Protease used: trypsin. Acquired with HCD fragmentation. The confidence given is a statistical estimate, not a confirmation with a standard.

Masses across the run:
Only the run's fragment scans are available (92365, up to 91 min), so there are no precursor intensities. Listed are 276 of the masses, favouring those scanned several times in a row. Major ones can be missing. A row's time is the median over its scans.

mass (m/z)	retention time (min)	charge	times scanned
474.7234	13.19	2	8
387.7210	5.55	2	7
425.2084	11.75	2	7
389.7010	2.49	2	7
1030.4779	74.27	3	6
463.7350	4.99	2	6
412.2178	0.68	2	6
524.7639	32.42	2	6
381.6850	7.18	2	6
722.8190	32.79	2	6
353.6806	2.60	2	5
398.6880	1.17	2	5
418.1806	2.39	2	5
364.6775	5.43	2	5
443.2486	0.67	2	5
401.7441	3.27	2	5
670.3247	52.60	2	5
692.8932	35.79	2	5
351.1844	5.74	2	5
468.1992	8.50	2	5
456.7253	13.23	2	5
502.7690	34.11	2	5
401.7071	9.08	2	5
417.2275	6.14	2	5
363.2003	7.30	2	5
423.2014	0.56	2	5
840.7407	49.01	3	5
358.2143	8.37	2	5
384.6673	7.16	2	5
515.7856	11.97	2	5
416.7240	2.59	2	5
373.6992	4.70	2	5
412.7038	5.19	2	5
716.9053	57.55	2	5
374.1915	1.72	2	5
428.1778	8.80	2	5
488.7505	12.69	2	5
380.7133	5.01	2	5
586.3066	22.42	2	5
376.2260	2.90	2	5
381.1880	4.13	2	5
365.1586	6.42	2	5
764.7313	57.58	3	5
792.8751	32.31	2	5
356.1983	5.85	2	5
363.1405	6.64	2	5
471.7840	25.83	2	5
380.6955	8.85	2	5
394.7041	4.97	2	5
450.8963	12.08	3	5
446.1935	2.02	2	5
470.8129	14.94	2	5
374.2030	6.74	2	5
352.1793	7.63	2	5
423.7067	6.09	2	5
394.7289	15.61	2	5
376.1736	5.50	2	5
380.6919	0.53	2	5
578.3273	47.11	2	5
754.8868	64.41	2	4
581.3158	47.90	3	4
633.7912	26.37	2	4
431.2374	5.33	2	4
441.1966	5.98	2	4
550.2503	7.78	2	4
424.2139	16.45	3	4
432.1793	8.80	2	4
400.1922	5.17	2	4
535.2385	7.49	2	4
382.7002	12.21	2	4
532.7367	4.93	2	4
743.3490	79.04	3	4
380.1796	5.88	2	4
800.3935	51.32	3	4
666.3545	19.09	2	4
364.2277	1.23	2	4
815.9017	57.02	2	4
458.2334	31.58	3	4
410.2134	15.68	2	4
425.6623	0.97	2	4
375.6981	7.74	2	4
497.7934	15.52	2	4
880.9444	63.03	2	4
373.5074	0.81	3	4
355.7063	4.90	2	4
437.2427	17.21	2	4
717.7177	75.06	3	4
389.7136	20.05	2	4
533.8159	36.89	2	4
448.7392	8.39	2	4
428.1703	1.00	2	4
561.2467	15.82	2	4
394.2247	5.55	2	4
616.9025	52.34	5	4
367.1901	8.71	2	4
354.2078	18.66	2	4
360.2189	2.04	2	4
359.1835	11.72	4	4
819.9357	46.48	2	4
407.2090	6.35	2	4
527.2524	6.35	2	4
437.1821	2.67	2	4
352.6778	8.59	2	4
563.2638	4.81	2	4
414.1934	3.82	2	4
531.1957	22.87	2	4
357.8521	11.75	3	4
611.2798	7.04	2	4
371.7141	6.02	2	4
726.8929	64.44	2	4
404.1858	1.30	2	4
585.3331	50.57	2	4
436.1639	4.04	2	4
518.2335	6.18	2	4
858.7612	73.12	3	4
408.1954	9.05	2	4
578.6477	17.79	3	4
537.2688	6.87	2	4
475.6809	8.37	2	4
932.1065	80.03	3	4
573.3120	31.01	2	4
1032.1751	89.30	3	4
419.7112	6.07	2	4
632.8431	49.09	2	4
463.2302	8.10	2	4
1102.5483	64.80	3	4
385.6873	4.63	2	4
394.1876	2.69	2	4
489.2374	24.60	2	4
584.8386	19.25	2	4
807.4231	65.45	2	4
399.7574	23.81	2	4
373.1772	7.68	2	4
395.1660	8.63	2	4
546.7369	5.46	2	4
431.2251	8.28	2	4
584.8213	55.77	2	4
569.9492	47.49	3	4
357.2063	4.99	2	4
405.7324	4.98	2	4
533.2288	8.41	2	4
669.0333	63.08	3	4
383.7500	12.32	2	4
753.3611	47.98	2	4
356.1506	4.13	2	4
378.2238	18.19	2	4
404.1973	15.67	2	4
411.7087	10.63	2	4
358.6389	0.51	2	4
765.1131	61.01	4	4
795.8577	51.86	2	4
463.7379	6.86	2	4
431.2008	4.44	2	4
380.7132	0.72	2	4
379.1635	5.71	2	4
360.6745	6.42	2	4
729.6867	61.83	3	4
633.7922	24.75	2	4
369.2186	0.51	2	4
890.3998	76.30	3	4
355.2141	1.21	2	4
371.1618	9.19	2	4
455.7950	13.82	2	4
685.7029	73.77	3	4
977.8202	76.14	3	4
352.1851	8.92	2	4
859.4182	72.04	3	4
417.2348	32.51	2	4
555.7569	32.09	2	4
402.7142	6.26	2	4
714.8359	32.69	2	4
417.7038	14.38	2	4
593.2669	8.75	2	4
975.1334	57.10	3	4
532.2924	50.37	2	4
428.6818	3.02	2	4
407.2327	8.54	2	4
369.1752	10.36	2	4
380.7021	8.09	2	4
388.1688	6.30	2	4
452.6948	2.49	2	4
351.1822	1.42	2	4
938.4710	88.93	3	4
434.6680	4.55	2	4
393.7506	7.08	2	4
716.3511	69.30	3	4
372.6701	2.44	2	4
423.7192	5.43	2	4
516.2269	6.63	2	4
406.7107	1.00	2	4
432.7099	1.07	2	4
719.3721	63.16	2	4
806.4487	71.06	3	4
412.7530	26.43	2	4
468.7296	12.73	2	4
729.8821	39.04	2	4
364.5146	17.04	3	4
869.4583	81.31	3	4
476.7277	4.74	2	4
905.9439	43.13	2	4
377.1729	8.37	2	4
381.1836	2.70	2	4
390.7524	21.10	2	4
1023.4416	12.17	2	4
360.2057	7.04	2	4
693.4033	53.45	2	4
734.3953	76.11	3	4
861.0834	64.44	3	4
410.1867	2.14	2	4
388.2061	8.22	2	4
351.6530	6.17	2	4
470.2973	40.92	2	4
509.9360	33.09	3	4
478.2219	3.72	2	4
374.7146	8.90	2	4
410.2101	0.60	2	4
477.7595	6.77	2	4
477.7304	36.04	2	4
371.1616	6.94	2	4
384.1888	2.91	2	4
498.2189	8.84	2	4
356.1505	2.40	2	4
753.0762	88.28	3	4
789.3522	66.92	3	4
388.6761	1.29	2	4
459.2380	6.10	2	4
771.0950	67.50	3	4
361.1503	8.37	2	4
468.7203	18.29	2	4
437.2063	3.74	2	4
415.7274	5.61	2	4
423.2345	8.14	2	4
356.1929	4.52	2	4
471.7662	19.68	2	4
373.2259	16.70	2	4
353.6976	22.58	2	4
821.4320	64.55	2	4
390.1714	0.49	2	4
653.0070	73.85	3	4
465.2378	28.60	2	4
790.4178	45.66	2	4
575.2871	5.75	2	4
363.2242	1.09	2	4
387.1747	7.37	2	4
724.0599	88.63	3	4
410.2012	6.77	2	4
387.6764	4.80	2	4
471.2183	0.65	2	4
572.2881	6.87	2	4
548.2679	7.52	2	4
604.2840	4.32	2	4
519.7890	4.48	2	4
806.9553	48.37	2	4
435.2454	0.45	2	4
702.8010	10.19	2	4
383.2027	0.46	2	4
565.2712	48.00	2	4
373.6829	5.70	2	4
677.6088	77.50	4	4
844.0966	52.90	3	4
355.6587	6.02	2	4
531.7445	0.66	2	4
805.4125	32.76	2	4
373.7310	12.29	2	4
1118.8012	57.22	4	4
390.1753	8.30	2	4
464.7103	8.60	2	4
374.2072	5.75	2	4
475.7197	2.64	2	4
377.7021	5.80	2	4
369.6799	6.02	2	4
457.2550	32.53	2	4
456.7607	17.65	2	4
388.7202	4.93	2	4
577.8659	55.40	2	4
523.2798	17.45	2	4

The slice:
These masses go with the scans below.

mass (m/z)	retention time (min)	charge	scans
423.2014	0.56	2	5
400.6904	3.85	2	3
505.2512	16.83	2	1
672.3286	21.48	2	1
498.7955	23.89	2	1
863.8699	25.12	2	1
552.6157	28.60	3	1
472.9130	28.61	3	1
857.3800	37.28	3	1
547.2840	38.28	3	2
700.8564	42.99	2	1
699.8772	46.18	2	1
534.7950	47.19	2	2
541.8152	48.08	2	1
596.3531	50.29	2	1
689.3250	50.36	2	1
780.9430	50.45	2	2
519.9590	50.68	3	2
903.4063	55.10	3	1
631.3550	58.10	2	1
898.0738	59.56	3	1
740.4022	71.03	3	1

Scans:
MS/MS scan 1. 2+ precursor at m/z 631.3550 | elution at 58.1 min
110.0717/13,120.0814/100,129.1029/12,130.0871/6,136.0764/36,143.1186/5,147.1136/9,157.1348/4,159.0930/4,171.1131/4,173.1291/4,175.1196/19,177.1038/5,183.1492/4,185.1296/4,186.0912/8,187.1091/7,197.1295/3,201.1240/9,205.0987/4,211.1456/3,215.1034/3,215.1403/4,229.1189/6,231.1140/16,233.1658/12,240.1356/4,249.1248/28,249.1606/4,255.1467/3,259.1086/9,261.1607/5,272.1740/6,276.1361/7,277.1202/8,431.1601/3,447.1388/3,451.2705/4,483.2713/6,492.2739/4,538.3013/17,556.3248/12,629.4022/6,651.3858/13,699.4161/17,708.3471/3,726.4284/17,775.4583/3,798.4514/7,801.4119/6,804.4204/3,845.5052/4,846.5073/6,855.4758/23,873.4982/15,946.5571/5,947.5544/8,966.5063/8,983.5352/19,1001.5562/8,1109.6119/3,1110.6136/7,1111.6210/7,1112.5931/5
Assignment: IFQFGLGGGIPR
Match confidence: 0.99
Fragment matches:
120.0814,imm(F)
175.1196,y1+
233.1658,a2+
255.1467,y2-NH3+
261.1607,b2+
272.1740,y2+
556.3248,y6+
726.4284,y8+
873.4982,y9+
1001.5562,y10+

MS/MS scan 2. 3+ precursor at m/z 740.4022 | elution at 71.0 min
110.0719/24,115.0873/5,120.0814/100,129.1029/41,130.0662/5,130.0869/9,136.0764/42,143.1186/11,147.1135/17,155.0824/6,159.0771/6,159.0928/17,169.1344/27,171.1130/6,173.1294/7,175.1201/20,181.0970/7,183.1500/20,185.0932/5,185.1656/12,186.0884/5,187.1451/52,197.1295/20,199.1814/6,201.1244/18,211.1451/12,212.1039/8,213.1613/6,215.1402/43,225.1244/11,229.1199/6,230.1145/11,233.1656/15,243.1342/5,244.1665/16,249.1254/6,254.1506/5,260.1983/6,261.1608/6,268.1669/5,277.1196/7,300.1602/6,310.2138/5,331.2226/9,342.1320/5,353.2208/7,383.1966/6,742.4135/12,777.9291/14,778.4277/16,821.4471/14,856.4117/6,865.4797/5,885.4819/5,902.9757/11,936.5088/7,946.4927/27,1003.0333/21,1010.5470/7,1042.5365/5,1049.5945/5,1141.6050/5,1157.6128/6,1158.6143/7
Assignment: TLLSYSPWIVSVAAAVDDRR
Match confidence: 0.90
Fragment matches:
136.0764,imm(Y)
159.0928,imm(W)
175.1201,y1+
187.1451,a2+
197.1295,b2-H2O+
215.1402,b2+
310.2138,b3-H2O+
331.2226,y2+
777.9291,y14++
778.4277,y14++ 13C
821.4471,y15++
902.9757,y16++
946.4927,y17++
1003.0333,y18++
1042.5365,y10-NH3+
1141.6050,y11-NH3+

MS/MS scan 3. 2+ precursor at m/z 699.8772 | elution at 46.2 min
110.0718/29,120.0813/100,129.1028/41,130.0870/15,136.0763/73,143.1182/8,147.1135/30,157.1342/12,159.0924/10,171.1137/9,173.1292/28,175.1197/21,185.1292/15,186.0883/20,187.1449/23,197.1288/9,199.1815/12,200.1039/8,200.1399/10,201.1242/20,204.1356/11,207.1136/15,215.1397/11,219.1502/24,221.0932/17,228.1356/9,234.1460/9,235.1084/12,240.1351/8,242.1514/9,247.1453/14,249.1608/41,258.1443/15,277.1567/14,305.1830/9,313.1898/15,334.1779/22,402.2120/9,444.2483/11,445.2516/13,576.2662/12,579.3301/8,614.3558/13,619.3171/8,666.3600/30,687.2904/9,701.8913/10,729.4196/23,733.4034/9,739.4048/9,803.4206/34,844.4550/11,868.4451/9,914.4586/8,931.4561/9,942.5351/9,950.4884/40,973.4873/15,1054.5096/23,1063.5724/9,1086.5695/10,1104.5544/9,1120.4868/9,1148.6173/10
Assignment: LAQIEDPLAEATK
Match confidence: 0.90
Fragment matches:
129.1028,y1-H2O+
130.0870,y1-NH3+
147.1135,y1+
157.1342,a2+
185.1292,b2+
313.1898,b3+
614.3558,y6-H2O+
729.4196,y7+
844.4550,y8+
973.4873,y9+
1086.5695,y10+

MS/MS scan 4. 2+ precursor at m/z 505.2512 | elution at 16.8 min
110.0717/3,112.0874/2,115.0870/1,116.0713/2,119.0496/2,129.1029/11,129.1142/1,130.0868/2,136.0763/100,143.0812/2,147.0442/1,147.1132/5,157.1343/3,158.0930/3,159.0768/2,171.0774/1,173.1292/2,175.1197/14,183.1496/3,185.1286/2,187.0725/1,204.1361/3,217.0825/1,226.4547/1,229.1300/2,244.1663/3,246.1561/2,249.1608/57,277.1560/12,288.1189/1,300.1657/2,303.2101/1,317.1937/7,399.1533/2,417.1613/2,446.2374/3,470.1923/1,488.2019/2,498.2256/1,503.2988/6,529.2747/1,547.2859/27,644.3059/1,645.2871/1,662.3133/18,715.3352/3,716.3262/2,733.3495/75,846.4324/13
Assignment: YLADTEAAR
Match confidence: 0.99
Fragment matches:
112.0874,imm(R-NH3)
115.0870,internal AA-CO
129.1142,imm(R)
136.0763,imm(Y)
143.0812,internal AA
157.1343,internal LA-CO
158.0930,y1-NH3+
159.0768,internal AD-CO
175.1197,y1+
185.1286,internal LA
187.0725,internal AD
217.0825,internal DT
229.1300,y2-NH3+
246.1561,y2+
249.1608,a2+
277.1560,b2+
288.1189,internal ADT
300.1657,y3-NH3+
317.1937,y3+
417.1613,internal ADTE
446.2374,y4+
529.2747,y5-H2O+
547.2859,y5+
644.3059,y6-H2O+
645.2871,y6-NH3+
662.3133,y6+
715.3352,y7-H2O+
716.3262,y7-NH3+
733.3495,y7+
846.4324,y8+

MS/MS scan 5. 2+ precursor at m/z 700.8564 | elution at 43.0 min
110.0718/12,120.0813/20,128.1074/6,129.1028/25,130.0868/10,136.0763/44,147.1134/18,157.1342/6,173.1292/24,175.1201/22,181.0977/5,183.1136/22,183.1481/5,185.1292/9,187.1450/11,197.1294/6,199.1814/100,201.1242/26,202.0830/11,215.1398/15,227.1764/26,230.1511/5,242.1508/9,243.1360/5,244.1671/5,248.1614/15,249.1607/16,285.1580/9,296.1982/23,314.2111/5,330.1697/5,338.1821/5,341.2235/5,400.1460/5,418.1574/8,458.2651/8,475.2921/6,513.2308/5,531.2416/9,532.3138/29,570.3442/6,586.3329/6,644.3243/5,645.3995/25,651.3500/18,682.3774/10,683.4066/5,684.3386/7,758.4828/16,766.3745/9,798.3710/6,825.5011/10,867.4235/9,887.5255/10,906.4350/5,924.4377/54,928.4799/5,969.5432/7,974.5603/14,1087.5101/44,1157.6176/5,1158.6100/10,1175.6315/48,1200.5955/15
Assignment: VTLYGTDAEIYR
Match confidence: 0.50
Alternative assignments: VTIYGTDAEIYR - 0.50
I/L variants: identical fragment masses.
Fragment matches, taking the likeliest candidate:
136.0763,imm(Y)
173.1292,a2+
175.1201,y1+
183.1136,b2-H2O+
201.1242,b2+
296.1982,b3-H2O+
314.2111,b3+
338.1821,y2+
651.3500,y5+
766.3745,y6+
867.4235,y7+
906.4350,y8-H2O+
924.4377,y8+
1087.5101,y9+
1200.5955,y10+
Probable second peptide in the scan: IISNSEIIGNITK (2+), giving y1+ 147.1134, b2+ 227.1764, y2+ 248.1614, y4+ 475.2921, y5+ 532.3138, b6+ 644.3243, y6+ 645.3995, y7+ 758.4828, y8+ 887.5255, y9+ 974.5603, y11+ 1175.6315

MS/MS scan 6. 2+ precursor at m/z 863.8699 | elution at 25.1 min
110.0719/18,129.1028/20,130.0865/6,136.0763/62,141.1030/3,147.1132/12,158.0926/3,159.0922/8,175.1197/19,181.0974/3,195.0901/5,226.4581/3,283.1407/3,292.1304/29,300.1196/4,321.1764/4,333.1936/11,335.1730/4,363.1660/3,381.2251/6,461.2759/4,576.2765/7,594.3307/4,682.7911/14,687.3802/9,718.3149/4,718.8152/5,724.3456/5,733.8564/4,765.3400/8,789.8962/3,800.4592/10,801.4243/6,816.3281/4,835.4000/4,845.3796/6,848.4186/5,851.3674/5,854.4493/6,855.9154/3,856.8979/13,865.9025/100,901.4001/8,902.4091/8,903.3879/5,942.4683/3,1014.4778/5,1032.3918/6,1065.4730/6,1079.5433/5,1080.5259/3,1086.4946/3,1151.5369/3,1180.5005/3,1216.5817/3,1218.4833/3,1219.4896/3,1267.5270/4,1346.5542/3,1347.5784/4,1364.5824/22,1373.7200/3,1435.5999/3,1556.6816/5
Assignment: AGYAPSDYHSESEWK
Match confidence: 0.99
Fragment matches:
110.0719,imm(H)
129.1028,y1-H2O+
130.0865,y1-NH3+
136.0763,imm(Y)
147.1132,y1+
159.0922,imm(W)
292.1304,b3+
300.1196,internal PSD
333.1936,y2+
335.1730,a4+
363.1660,b4+
682.7911,y11++
718.3149,y12++
718.8152,y12++ 13C
765.3400,y6+
902.4091,y7+
1065.4730,y8+
1180.5005,y9+
1267.5270,y10+
1346.5542,y11-H2O+
1364.5824,y11+
1435.5999,y12+

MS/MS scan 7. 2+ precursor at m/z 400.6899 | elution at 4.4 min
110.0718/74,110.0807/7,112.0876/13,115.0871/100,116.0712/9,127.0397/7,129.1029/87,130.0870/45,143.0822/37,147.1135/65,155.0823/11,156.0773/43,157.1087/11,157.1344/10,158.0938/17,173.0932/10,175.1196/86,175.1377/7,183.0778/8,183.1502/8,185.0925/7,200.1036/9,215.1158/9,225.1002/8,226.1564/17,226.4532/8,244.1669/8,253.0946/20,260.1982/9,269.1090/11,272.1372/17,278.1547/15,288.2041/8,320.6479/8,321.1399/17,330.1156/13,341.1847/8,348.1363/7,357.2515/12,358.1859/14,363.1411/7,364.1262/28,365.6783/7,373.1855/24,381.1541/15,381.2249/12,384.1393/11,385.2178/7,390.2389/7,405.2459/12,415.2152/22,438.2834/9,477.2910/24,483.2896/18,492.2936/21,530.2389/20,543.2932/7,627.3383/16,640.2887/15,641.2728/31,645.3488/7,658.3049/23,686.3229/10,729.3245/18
Assignment: AAQDHMK
Match confidence: 0.99
Fragment matches:
110.0718,imm(H)
115.0871,a2+
129.1029,y1-H2O+
130.0870,y1-NH3+
143.0822,b2+
147.1135,y1+
278.1547,y2+
320.6479,y5-H2O++
321.1399,y5-NH3++
381.1541,internal QDH
415.2152,y3+
530.2389,y4+
640.2887,y5-H2O+
641.2728,y5-NH3+
658.3049,y5+

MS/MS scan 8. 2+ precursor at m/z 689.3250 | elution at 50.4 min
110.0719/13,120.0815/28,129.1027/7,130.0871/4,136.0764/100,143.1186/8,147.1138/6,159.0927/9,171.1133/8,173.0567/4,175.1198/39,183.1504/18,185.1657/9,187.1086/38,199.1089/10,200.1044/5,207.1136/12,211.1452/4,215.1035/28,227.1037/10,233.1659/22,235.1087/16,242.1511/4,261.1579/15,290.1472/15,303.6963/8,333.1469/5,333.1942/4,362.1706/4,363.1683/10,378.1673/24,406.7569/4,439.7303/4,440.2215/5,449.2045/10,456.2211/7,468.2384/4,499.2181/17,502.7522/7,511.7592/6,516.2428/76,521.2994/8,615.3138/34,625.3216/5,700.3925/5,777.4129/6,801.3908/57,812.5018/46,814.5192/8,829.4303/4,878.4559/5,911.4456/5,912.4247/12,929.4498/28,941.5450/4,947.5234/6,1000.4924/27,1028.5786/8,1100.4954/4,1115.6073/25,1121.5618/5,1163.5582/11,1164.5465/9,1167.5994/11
Assignment: DVYAQWVPEDR
Match confidence: 0.99
Fragment matches:
136.0764,imm(Y)
159.0927,imm(W)
175.1198,y1+
187.1086,a2+
199.1089,internal PE-CO
200.1044,internal AQ
207.1136,internal YA-CO
215.1035,b2+
227.1037,internal PE
235.1087,internal YA
290.1472,y2+
363.1683,internal YAQ
378.1673,b3+
449.2045,b4+
456.2211,y7-H2O++
499.2181,y4-NH3+
516.2428,y4+
615.3138,y5+
801.3908,y6+
911.4456,y7-H2O+
912.4247,y7-NH3+
929.4498,y7+
1000.4924,y8+
1163.5582,y9+
Probable second peptide in the scan: IFSSEPSVLQLR (2+), giving y7+ 812.5018, y8+ 941.5450, y9+ 1028.5786, y10+ 1115.6073

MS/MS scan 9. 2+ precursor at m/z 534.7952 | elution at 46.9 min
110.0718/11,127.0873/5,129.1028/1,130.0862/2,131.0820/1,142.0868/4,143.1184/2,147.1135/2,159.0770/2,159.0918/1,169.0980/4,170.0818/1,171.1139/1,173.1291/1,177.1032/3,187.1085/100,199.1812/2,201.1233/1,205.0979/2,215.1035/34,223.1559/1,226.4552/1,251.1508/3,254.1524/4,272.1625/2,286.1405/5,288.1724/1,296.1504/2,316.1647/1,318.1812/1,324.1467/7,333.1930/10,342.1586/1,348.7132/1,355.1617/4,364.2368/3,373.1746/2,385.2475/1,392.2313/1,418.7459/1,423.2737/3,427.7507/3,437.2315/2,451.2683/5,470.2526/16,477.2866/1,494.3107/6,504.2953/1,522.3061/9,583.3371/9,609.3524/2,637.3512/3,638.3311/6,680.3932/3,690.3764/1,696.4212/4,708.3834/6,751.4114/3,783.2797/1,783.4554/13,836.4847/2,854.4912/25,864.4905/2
Assignment: DVASILHWK
Match confidence: 0.99
Fragment matches:
110.0718,imm(H)
129.1028,y1-H2O+
130.0862,y1-NH3+
131.0820,internal AS-CO
143.1184,internal VA-CO
147.1135,y1+
159.0770,internal AS
159.0918,imm(W)
171.1139,internal VA
173.1291,internal SI-CO
187.1085,a2+
201.1233,internal SI
215.1035,b2+
223.1559,internal LH-CO
251.1508,internal LH
254.1524,internal ASI-H2O
272.1625,internal ASI
286.1405,b3+
296.1504,internal HW-CO
316.1647,y2-NH3+
324.1467,internal HW
333.1930,y2+
348.7132,y5++
355.1617,b4-H2O+
364.2368,internal ILH
373.1746,b4+
385.2475,internal ASIL
392.2313,y6++
418.7459,y7-H2O++
427.7507,y7++
437.2315,internal LHW
451.2683,internal SILH
470.2526,y3+
477.2866,y8++
583.3371,y4+
696.4212,y5+
783.4554,y6+
836.4847,y7-H2O+
854.4912,y7+

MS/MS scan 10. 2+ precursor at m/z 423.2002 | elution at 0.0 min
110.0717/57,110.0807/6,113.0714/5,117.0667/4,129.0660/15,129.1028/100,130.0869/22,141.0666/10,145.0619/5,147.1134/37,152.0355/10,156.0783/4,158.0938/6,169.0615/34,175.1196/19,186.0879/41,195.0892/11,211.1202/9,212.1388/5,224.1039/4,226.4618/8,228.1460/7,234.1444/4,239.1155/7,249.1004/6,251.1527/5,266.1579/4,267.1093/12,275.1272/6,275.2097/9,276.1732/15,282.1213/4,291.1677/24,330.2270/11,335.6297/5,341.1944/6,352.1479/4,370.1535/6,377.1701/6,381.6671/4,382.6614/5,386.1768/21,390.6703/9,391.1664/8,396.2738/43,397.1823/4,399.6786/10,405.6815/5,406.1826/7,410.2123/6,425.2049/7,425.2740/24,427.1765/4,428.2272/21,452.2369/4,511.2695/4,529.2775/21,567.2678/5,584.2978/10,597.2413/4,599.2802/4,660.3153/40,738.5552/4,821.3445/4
Assignment: GQMTHGSK
Match confidence: 0.99
Fragment matches:
110.0717,imm(H)
117.0667,internal GS-CO
129.1028,y1-H2O+
130.0869,y1-NH3+
145.0619,internal GS
147.1134,y1+
158.0938,a2+
169.0615,b2-NH3+
186.0879,b2+
195.0892,internal HG
211.1202,internal TH-CO
234.1444,y2+
239.1155,internal TH
282.1213,internal HGS
291.1677,y3+
352.1479,internal MTH-H2O
370.1535,internal MTH
386.1768,y7-NH3++
410.2123,y4-H2O+
427.1765,internal MTHG
428.2272,y4+
511.2695,y5-H2O+
529.2775,y5+
660.3153,y6+

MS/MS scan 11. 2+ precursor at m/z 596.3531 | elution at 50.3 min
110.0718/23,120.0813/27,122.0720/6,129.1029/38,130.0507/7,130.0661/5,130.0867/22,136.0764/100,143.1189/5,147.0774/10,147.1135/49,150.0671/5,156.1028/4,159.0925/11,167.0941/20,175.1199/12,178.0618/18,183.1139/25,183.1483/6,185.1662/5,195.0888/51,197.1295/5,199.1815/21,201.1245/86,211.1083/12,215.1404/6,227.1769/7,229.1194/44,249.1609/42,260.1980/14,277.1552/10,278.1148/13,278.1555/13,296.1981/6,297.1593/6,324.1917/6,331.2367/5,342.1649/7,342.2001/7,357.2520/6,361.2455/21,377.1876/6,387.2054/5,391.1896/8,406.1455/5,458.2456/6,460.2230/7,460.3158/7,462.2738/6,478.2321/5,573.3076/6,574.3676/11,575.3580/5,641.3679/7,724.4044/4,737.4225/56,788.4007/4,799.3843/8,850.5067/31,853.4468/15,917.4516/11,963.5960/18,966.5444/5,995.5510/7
Assignment: EVIIYNVTLK
Match confidence: 0.99
Fragment matches:
129.1029,y1-H2O+
130.0867,y1-NH3+
136.0764,imm(Y)
147.1135,y1+
197.1295,internal TL-H2O
199.1815,internal II-CO
201.1245,a2+
211.1083,b2-H2O+
215.1404,internal TL
227.1769,internal II
229.1194,b2+
260.1980,y2+
278.1148,internal YN
324.1917,b3-H2O+
342.2001,b3+
361.2455,y3+
460.3158,y4+
478.2321,internal YNVT
737.4225,y6+
850.5067,y7+
963.5960,y8+
Probable second peptide in the scan: YLEM[Oxidation]FYALK (2+), giving b2+ 277.1552, y3+ 331.2367, y5+ 641.3679, y6+ 788.4007, y7+ 917.4516

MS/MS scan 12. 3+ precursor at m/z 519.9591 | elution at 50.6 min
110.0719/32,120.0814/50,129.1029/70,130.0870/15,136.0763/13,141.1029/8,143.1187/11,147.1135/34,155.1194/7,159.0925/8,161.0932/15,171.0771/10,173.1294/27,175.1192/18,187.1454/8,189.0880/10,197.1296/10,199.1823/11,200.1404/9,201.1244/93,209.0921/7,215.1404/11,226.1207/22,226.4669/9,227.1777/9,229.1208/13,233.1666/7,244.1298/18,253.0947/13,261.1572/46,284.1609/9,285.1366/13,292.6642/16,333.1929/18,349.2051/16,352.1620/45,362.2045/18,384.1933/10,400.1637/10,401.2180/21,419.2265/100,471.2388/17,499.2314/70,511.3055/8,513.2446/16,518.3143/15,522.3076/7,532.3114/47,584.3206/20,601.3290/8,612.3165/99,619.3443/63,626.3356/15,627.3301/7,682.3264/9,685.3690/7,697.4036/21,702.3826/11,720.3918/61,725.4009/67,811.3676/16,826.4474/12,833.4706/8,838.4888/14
Assignment: VDHFILLTSLGTNK
Match confidence: 0.99
Fragment matches:
110.0719,imm(H)
120.0814,imm(F)
129.1029,y1-H2O+
130.0870,y1-NH3+
147.1135,y1+
161.0932,internal TS-CO
171.0771,internal TS-H2O
173.1294,internal SL-CO
187.1454,internal LT-CO
189.0880,internal TS
197.1296,internal LT-H2O
199.1823,internal IL-CO
201.1244,internal SL
215.1404,internal LT
227.1777,internal IL
244.1298,y2-NH3+
253.0947,internal DH
261.1572,y2+
285.1366,internal HF
352.1620,b3+
362.2045,y3+
400.1637,internal DHF
401.2180,y4-H2O+
419.2265,y4+
471.2388,a4+
499.2314,b4+
511.3055,internal HFIL
513.2446,internal DHFI
532.3114,y5+
584.3206,a5+
601.3290,y6-H2O+
612.3165,b5+
619.3443,y6+
697.4036,a6+
702.3826,y7-H2O+
720.3918,y7+
725.4009,b6+
833.4706,y8+
838.4888,b7+

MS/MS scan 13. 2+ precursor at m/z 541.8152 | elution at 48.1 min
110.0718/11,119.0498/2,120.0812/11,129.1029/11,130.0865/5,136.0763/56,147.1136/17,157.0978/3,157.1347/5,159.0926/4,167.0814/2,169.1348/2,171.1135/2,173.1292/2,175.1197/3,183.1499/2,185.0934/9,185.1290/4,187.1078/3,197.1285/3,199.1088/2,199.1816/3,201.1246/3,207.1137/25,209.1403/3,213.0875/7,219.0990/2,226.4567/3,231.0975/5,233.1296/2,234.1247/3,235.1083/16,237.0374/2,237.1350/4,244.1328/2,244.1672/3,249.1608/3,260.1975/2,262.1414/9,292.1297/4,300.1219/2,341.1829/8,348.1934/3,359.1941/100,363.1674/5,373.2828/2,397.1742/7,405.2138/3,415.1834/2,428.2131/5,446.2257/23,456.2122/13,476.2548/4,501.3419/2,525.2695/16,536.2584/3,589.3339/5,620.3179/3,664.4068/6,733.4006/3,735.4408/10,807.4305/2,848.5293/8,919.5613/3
Assignment: YALAYQLLK
Match confidence: 0.99
Fragment matches:
129.1029,y1-H2O+
130.0865,y1-NH3+
136.0763,imm(Y)
147.1136,y1+
207.1137,a2+
235.1083,b2+
260.1975,y2+
348.1934,b3+
363.1674,internal AYQ
373.2828,y3+
405.2138,internal YQL
476.2548,internal LAYQ
501.3419,y4+
664.4068,y5+
735.4408,y6+
848.5293,y7+
919.5613,y8+

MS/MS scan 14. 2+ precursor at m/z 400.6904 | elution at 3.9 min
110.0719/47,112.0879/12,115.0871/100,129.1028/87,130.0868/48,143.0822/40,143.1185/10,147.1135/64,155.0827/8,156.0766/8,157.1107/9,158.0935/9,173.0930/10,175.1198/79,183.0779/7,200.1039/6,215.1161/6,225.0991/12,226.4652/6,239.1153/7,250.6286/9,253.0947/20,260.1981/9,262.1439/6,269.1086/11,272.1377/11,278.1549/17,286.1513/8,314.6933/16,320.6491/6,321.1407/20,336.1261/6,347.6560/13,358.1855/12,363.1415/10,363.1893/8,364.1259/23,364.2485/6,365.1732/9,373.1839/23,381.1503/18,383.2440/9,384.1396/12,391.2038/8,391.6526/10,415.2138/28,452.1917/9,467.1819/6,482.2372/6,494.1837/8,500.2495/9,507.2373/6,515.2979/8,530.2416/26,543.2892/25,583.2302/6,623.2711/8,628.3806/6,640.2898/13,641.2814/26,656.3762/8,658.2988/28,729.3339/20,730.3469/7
The same precursor as scan 7. The peaks in common include that scan's b2+, y1+, y2+, y3+, y4+ and y5+.
Assignment: AAQDHMK
Match confidence: 0.99
Fragment matches:
110.0719,imm(H)
115.0871,a2+
129.1028,y1-H2O+
130.0868,y1-NH3+
143.0822,b2+
147.1135,y1+
200.1039,internal AQ
225.0991,internal DH-CO
253.0947,internal DH
269.1086,internal HM
278.1549,y2+
320.6491,y5-H2O++
321.1407,y5-NH3++
365.1732,y6++
381.1503,internal QDH
415.2138,y3+
452.1917,internal AQDH
530.2416,y4+
640.2898,y5-H2O+
658.2988,y5+
729.3339,y6+

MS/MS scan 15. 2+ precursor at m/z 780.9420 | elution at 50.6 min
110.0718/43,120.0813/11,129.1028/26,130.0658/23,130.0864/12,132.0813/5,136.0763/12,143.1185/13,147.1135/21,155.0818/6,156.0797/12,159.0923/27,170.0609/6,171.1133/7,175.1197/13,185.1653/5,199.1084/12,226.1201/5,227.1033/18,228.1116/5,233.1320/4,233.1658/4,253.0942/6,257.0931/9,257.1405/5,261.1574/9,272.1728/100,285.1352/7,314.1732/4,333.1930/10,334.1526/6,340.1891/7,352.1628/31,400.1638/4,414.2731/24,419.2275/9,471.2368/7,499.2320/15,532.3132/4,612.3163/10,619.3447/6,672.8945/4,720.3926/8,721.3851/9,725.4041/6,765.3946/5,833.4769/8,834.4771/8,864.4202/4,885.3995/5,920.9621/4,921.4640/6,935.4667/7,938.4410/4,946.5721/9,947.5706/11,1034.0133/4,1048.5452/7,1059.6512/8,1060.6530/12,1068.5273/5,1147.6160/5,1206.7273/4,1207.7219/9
Assignment: VDHFILLTSLGTNK isolated at M+3
Match confidence: 0.99
Fragment matches:
110.0718,imm(H)
120.0813,imm(F)
129.1028,y1-H2O+
130.0864,y1-NH3+
147.1135,y1+
261.1574,y2+
334.1526,b3-H2O+
352.1628,b3+
400.1638,internal DHF
419.2275,y4+
471.2368,a4+
499.2320,b4+
532.3132,y5+
612.3163,b5+
619.3447,y6+
720.3926,y7+
721.3851,y13-NH3++
725.4041,b6+
833.4769,y8+
834.4771,y8+ 13C
946.5721,y9+
947.5706,y9+ 13C
1059.6512,y10+
1060.6530,y10+ 13C
1206.7273,y11+
1207.7219,y11+ 13C

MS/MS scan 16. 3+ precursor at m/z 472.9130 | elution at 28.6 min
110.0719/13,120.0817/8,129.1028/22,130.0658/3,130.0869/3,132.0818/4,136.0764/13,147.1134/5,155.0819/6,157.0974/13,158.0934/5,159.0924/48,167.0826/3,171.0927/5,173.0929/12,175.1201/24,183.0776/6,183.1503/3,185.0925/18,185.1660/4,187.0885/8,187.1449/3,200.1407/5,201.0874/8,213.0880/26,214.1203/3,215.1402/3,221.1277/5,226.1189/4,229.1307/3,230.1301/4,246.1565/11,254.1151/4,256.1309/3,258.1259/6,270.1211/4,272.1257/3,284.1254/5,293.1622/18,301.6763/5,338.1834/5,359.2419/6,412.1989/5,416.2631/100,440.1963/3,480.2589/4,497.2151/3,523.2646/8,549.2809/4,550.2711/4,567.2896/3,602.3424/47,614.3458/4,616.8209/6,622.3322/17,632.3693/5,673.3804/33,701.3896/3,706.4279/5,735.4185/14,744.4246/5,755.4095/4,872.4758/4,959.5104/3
Assignment: SPSSVSHLVSNFR
Match confidence: 0.99
Fragment matches:
110.0719,imm(H)
120.0817,imm(F)
157.0974,a2+
158.0934,y1-NH3+
167.0826,b2-H2O+
175.1201,y1+
185.0925,b2+
254.1151,b3-H2O+
272.1257,b3+
338.1834,internal SHL
480.2589,y8++
523.2646,y4+
616.8209,y11++
622.3322,y5+
735.4185,y6+
872.4758,y7+
959.5104,y8+

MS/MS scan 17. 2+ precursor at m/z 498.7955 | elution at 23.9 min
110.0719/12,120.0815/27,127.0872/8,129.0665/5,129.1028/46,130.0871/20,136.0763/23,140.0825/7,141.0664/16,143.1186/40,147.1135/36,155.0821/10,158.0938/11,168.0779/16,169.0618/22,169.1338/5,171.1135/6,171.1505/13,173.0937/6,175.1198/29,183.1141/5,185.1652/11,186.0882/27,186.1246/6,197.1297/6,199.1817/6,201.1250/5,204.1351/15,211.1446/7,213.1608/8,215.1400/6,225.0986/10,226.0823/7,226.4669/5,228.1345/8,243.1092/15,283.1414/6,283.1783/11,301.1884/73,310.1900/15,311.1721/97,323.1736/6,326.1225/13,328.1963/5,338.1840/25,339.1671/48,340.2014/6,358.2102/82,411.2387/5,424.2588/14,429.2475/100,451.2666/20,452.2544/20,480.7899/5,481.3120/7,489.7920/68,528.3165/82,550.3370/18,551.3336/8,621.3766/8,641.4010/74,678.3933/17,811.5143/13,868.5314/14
Assignment: QGGIIVAGPGK
Match confidence: 0.99
Fragment matches:
127.0872,internal GP-CO
129.0665,internal AG
129.1028,y1-H2O+
130.0871,y1-NH3+
143.1186,internal GI-CO
147.1135,y1+
155.0821,internal GP
158.0938,a2+
168.0779,b2-H2O+
169.0618,b2-NH3+
171.1135,internal GI
185.1652,internal IV-CO
186.0882,b2+
186.1246,y2-H2O+
204.1351,y2+
213.1608,internal IV
225.0986,b3-H2O+
226.0823,b3-NH3+
228.1345,internal GGI
243.1092,b3+
283.1414,internal AGPG
283.1783,y3-H2O+
301.1884,y3+
338.1840,b4-H2O+
339.1671,b4-NH3+
340.2014,y4-H2O+
358.2102,y4+
429.2475,y5+
451.2666,b5-H2O+
452.2544,b5-NH3+
489.7920,parent-H2O++
528.3165,y6+
550.3370,b6-H2O+
621.3766,b7-H2O+
641.4010,y7+
678.3933,b8-H2O+
811.5143,y9+
868.5314,y10+

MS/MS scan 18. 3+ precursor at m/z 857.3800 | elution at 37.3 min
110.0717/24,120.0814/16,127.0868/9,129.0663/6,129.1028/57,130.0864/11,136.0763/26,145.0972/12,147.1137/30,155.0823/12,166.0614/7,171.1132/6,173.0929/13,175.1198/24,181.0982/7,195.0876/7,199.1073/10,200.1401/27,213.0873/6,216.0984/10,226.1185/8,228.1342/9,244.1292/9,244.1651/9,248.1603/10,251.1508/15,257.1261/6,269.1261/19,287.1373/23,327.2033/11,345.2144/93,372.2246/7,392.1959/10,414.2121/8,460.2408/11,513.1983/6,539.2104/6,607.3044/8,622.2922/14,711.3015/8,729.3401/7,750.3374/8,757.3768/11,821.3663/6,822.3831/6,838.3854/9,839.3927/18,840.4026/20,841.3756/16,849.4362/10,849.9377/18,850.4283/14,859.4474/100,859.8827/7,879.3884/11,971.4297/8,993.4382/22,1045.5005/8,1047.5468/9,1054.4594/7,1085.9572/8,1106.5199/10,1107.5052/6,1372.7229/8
Assignment: ATNIDDVDKTM[Oxidation]DEINEQTENMK
Match confidence: 0.99
Fragment matches:
129.1028,y1-H2O+
130.0864,y1-NH3+
145.0972,a2+
147.1137,y1+
155.0823,b2-H2O+
173.0929,b2+
269.1261,b3-H2O+
287.1373,b3+
392.1959,y3+
622.2922,y5+
729.3401,b7+
750.3374,y6+
879.3884,y7+
993.4382,y8+
1085.9572,y18++
1106.5199,y9+

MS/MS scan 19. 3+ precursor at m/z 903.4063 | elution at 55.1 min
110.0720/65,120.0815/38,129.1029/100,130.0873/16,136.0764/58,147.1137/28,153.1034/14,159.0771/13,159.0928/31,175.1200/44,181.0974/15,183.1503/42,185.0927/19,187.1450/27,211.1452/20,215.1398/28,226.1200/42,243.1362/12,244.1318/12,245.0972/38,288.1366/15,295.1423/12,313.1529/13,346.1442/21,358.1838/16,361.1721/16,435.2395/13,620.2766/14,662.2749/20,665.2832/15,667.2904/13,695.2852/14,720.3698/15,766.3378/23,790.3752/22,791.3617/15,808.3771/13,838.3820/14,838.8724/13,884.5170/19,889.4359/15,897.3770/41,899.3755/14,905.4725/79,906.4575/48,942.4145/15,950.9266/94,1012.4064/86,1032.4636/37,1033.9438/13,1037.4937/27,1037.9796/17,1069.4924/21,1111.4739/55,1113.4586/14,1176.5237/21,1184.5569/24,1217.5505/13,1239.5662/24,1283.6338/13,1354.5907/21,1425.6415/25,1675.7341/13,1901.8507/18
Assignment: LPM[Oxidation]TWYPQSYADKVDMTNMNMR
Match confidence: 0.99
Fragment matches:
136.0764,imm(Y)
159.0928,imm(W)
175.1200,y1+
183.1503,a2+
211.1452,b2+
226.1200,internal PQ
244.1318,internal DK
245.0972,internal PM[Oxidation]
288.1366,internal TW
295.1423,internal PQS-H2O
313.1529,internal PQS
346.1442,internal PM[Oxidation]T
358.1838,b3+
620.2766,y10++
665.2832,y5+
695.2852,internal PM[Oxidation]TWY
766.3378,y6+
790.3752,b13-H2O++
808.3771,b6+
838.3820,y14++
897.3770,y7+
942.4145,y16-NH3++
950.9266,y16++
1012.4064,y8+
1032.4636,y17++
1111.4739,y9+
1239.5662,y10+
1354.5907,y11+
1425.6415,y12+
1675.7341,y14+

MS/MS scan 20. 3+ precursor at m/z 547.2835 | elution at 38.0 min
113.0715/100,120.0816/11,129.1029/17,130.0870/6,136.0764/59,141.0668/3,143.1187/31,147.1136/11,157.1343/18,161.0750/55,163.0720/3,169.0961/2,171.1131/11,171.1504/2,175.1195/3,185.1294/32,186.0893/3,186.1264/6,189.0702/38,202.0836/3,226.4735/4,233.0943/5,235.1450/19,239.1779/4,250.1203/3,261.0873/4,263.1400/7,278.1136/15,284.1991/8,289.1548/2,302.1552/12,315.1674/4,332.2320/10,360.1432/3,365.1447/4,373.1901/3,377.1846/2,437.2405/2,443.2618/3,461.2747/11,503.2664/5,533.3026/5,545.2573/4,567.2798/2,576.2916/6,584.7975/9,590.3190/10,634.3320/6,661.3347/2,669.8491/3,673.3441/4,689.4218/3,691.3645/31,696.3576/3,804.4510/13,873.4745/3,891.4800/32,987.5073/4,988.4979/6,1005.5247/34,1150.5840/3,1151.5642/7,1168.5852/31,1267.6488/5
Assignment: GMLAVYNSLTEEGKK
Match confidence: 0.99
Fragment matches:
129.1029,y1-H2O+
130.0870,y1-NH3+
136.0764,imm(Y)
143.1187,internal AV-CO
147.1136,y1+
157.1343,internal LA-CO
161.0750,a2+
171.1131,internal AV
185.1294,internal LA
186.1264,internal GK
189.0702,b2+
202.0836,internal NS
235.1450,internal VY-CO
250.1203,internal YN-CO
263.1400,internal VY
278.1136,internal YN
284.1991,internal LAV
302.1552,b3+
315.1674,internal NSL
332.2320,y3+
360.1432,internal TEE
365.1447,internal YNS
373.1901,b4+
377.1846,internal VYN
437.2405,y8-H2O++
443.2618,y4-H2O+
461.2747,y4+
503.2664,y9++
576.2916,y10-NH3++
584.7975,y10++
590.3190,y5+
634.3320,y11++
661.3347,y12-NH3++
669.8491,y12++
673.3441,y6-H2O+
691.3645,y6+
804.4510,y7+
873.4745,y8-H2O+
891.4800,y8+
987.5073,y9-H2O+
988.4979,y9-NH3+
1005.5247,y9+
1150.5840,y10-H2O+
1151.5642,y10-NH3+
1168.5852,y10+
1267.6488,y11+

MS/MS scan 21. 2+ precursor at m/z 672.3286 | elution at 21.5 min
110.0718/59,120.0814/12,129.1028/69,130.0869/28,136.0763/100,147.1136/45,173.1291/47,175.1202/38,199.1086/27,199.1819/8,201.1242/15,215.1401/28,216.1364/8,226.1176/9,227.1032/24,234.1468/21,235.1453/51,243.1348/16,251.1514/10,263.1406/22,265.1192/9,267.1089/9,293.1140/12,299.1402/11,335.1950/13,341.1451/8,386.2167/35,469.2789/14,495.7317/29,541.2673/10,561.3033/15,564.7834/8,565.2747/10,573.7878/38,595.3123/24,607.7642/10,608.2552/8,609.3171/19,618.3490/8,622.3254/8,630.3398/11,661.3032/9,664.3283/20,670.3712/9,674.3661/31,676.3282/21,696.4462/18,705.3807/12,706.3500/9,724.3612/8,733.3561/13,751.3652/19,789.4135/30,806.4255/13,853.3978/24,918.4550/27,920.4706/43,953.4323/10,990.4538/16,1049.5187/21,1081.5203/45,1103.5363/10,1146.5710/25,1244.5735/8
Assignment: VYYELDEERK
Match confidence: 0.99
Fragment matches:
129.1028,y1-H2O+
130.0869,y1-NH3+
136.0763,imm(Y)
147.1136,y1+
235.1453,a2+
263.1406,b2+
541.2673,y8++
561.3033,y4+
676.3282,y5+
789.4135,y6+
918.4550,y7+
1081.5203,y8+
1244.5735,y9+

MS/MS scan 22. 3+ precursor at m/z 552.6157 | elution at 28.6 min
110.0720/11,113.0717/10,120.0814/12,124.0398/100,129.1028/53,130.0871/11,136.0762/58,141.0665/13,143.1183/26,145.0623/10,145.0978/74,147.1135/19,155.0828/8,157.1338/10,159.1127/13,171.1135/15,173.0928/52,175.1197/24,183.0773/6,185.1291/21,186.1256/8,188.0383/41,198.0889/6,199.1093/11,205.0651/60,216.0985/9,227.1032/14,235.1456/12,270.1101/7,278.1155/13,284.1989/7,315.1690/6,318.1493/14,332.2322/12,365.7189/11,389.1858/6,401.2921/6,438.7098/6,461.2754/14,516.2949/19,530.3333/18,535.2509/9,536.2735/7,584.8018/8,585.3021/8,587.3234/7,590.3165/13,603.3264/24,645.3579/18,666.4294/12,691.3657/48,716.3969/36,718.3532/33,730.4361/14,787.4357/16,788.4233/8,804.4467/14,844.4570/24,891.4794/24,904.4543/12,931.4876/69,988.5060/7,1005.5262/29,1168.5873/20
Against scan 20, the neutral mass is about 16.00 Da heavier. The peaks in common include that scan's y4+, y5+, y6+, y7+, y8+, y9+, y10+ and y10++. Shifted by that mass: that scan's b2+ to 205.0651, b3+ to 318.1493, b4+ to 389.1858.
Assignment: GM[Oxidation]LAVYNSLTEEGKK
Match confidence: 0.99
Fragment matches:
129.1028,y1-H2O+
130.0871,y1-NH3+
136.0762,imm(Y)
141.0665,b2-CH4SO+
147.1135,y1+
205.0651,b2+
284.1989,internal LAV
315.1690,internal NSL
318.1493,b3+
332.2322,y3+
389.1858,b4+
461.2754,y4+
584.8018,y10++
585.3021,y10++ 13C
587.3234,b6-CH4SO+
590.3165,y5+
691.3657,y6+
804.4467,y7+
891.4794,y8+
988.5060,y9-NH3+
1005.5262,y9+
1168.5873,y10+
Probable second peptide in the scan: EASVDSPPFR (2+), giving y1+ 175.1197, y4+ 516.2949, y5+ 603.3264, y6+ 718.3532, y8+ 904.4543

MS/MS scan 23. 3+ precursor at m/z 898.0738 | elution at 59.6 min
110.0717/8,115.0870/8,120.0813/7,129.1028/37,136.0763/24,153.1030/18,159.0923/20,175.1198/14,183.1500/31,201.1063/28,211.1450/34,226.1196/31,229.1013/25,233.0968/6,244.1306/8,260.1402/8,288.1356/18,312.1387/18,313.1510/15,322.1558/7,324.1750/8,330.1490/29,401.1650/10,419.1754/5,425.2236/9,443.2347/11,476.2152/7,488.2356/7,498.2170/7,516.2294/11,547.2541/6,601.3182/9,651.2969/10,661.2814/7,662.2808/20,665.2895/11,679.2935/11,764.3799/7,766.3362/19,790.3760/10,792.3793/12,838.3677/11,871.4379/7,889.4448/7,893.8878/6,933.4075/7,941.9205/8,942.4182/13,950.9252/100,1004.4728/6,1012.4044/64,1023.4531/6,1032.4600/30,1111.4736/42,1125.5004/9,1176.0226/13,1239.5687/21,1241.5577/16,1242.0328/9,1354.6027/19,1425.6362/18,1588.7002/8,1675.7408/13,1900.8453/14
Compared with scan 19, the neutral mass is about 16.00 Da lighter. Recurring here: that scan's y9+, y10+, y11+, y12+, y14+, y14++, y16++ and y17++. Shifted by that mass: that scan's b6+ to 792.3793.
Assignment: LPMTWYPQSYADKVDMTNMNMR
Match confidence: 0.99
Fragment matches:
136.0763,imm(Y)
159.0923,imm(W)
175.1198,y1+
183.1500,a2+
201.1063,internal PM-CO
211.1450,b2+
226.1196,internal PQ
229.1013,internal PM
233.0968,internal MT
244.1306,internal DK
260.1402,internal TW-CO
288.1356,internal TW
312.1387,internal PMT-H2O
313.1510,internal PQS
324.1750,b3-H2O+
330.1490,internal PMT
401.1650,internal MTW-H2O
419.1754,internal MTW
425.2236,b4-H2O+
443.2347,b4+
476.2152,internal YPQS
516.2294,internal PMTW
547.2541,internal PQSYA
662.2808,internal PQSYAD
665.2895,y5+
679.2935,internal PMTWY
764.3799,a6+
766.3362,y6+
792.3793,b6+
838.3677,y14++
893.8878,y15-NH3++
941.9205,y16-H2O++
942.4182,y16-NH3++
950.9252,y16++
1012.4044,y8+
1023.4531,y17-H2O++
1032.4600,y17++
1111.4736,y9+
1125.5004,y18++
1176.0226,y19++
1239.5687,y10+
1354.6027,y11+
1425.6362,y12+
1588.7002,y13+
1675.7408,y14+
1900.8453,y16+

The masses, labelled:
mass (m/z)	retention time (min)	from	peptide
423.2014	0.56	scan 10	GQMTHGSK
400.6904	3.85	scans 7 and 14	AAQDHMK
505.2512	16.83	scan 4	YLADTEAAR
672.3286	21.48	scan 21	VYYELDEERK
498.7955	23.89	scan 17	QGGIIVAGPGK
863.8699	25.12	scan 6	AGYAPSDYHSESEWK
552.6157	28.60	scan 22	GM[Oxidation]LAVYNSLTEEGKK
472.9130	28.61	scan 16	SPSSVSHLVSNFR
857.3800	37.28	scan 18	ATNIDDVDKTM[Oxidation]DEINEQTENMK
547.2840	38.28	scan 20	GMLAVYNSLTEEGKK
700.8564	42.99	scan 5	VTLYGTDAEIYR (I or L uncertain)
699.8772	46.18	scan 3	LAQIEDPLAEATK
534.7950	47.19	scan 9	DVASILHWK
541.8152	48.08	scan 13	YALAYQLLK
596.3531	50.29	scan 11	EVIIYNVTLK
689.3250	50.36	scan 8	DVYAQWVPEDR
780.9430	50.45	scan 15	VDHFILLTSLGTNK isolated at M+3
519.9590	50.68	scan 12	VDHFILLTSLGTNK
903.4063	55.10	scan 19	LPM[Oxidation]TWYPQSYADKVDMTNMNMR
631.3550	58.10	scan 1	IFQFGLGGGIPR
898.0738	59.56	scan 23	LPMTWYPQSYADKVDMTNMNMR
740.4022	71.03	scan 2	TLLSYSPWIVSVAAAVDDRR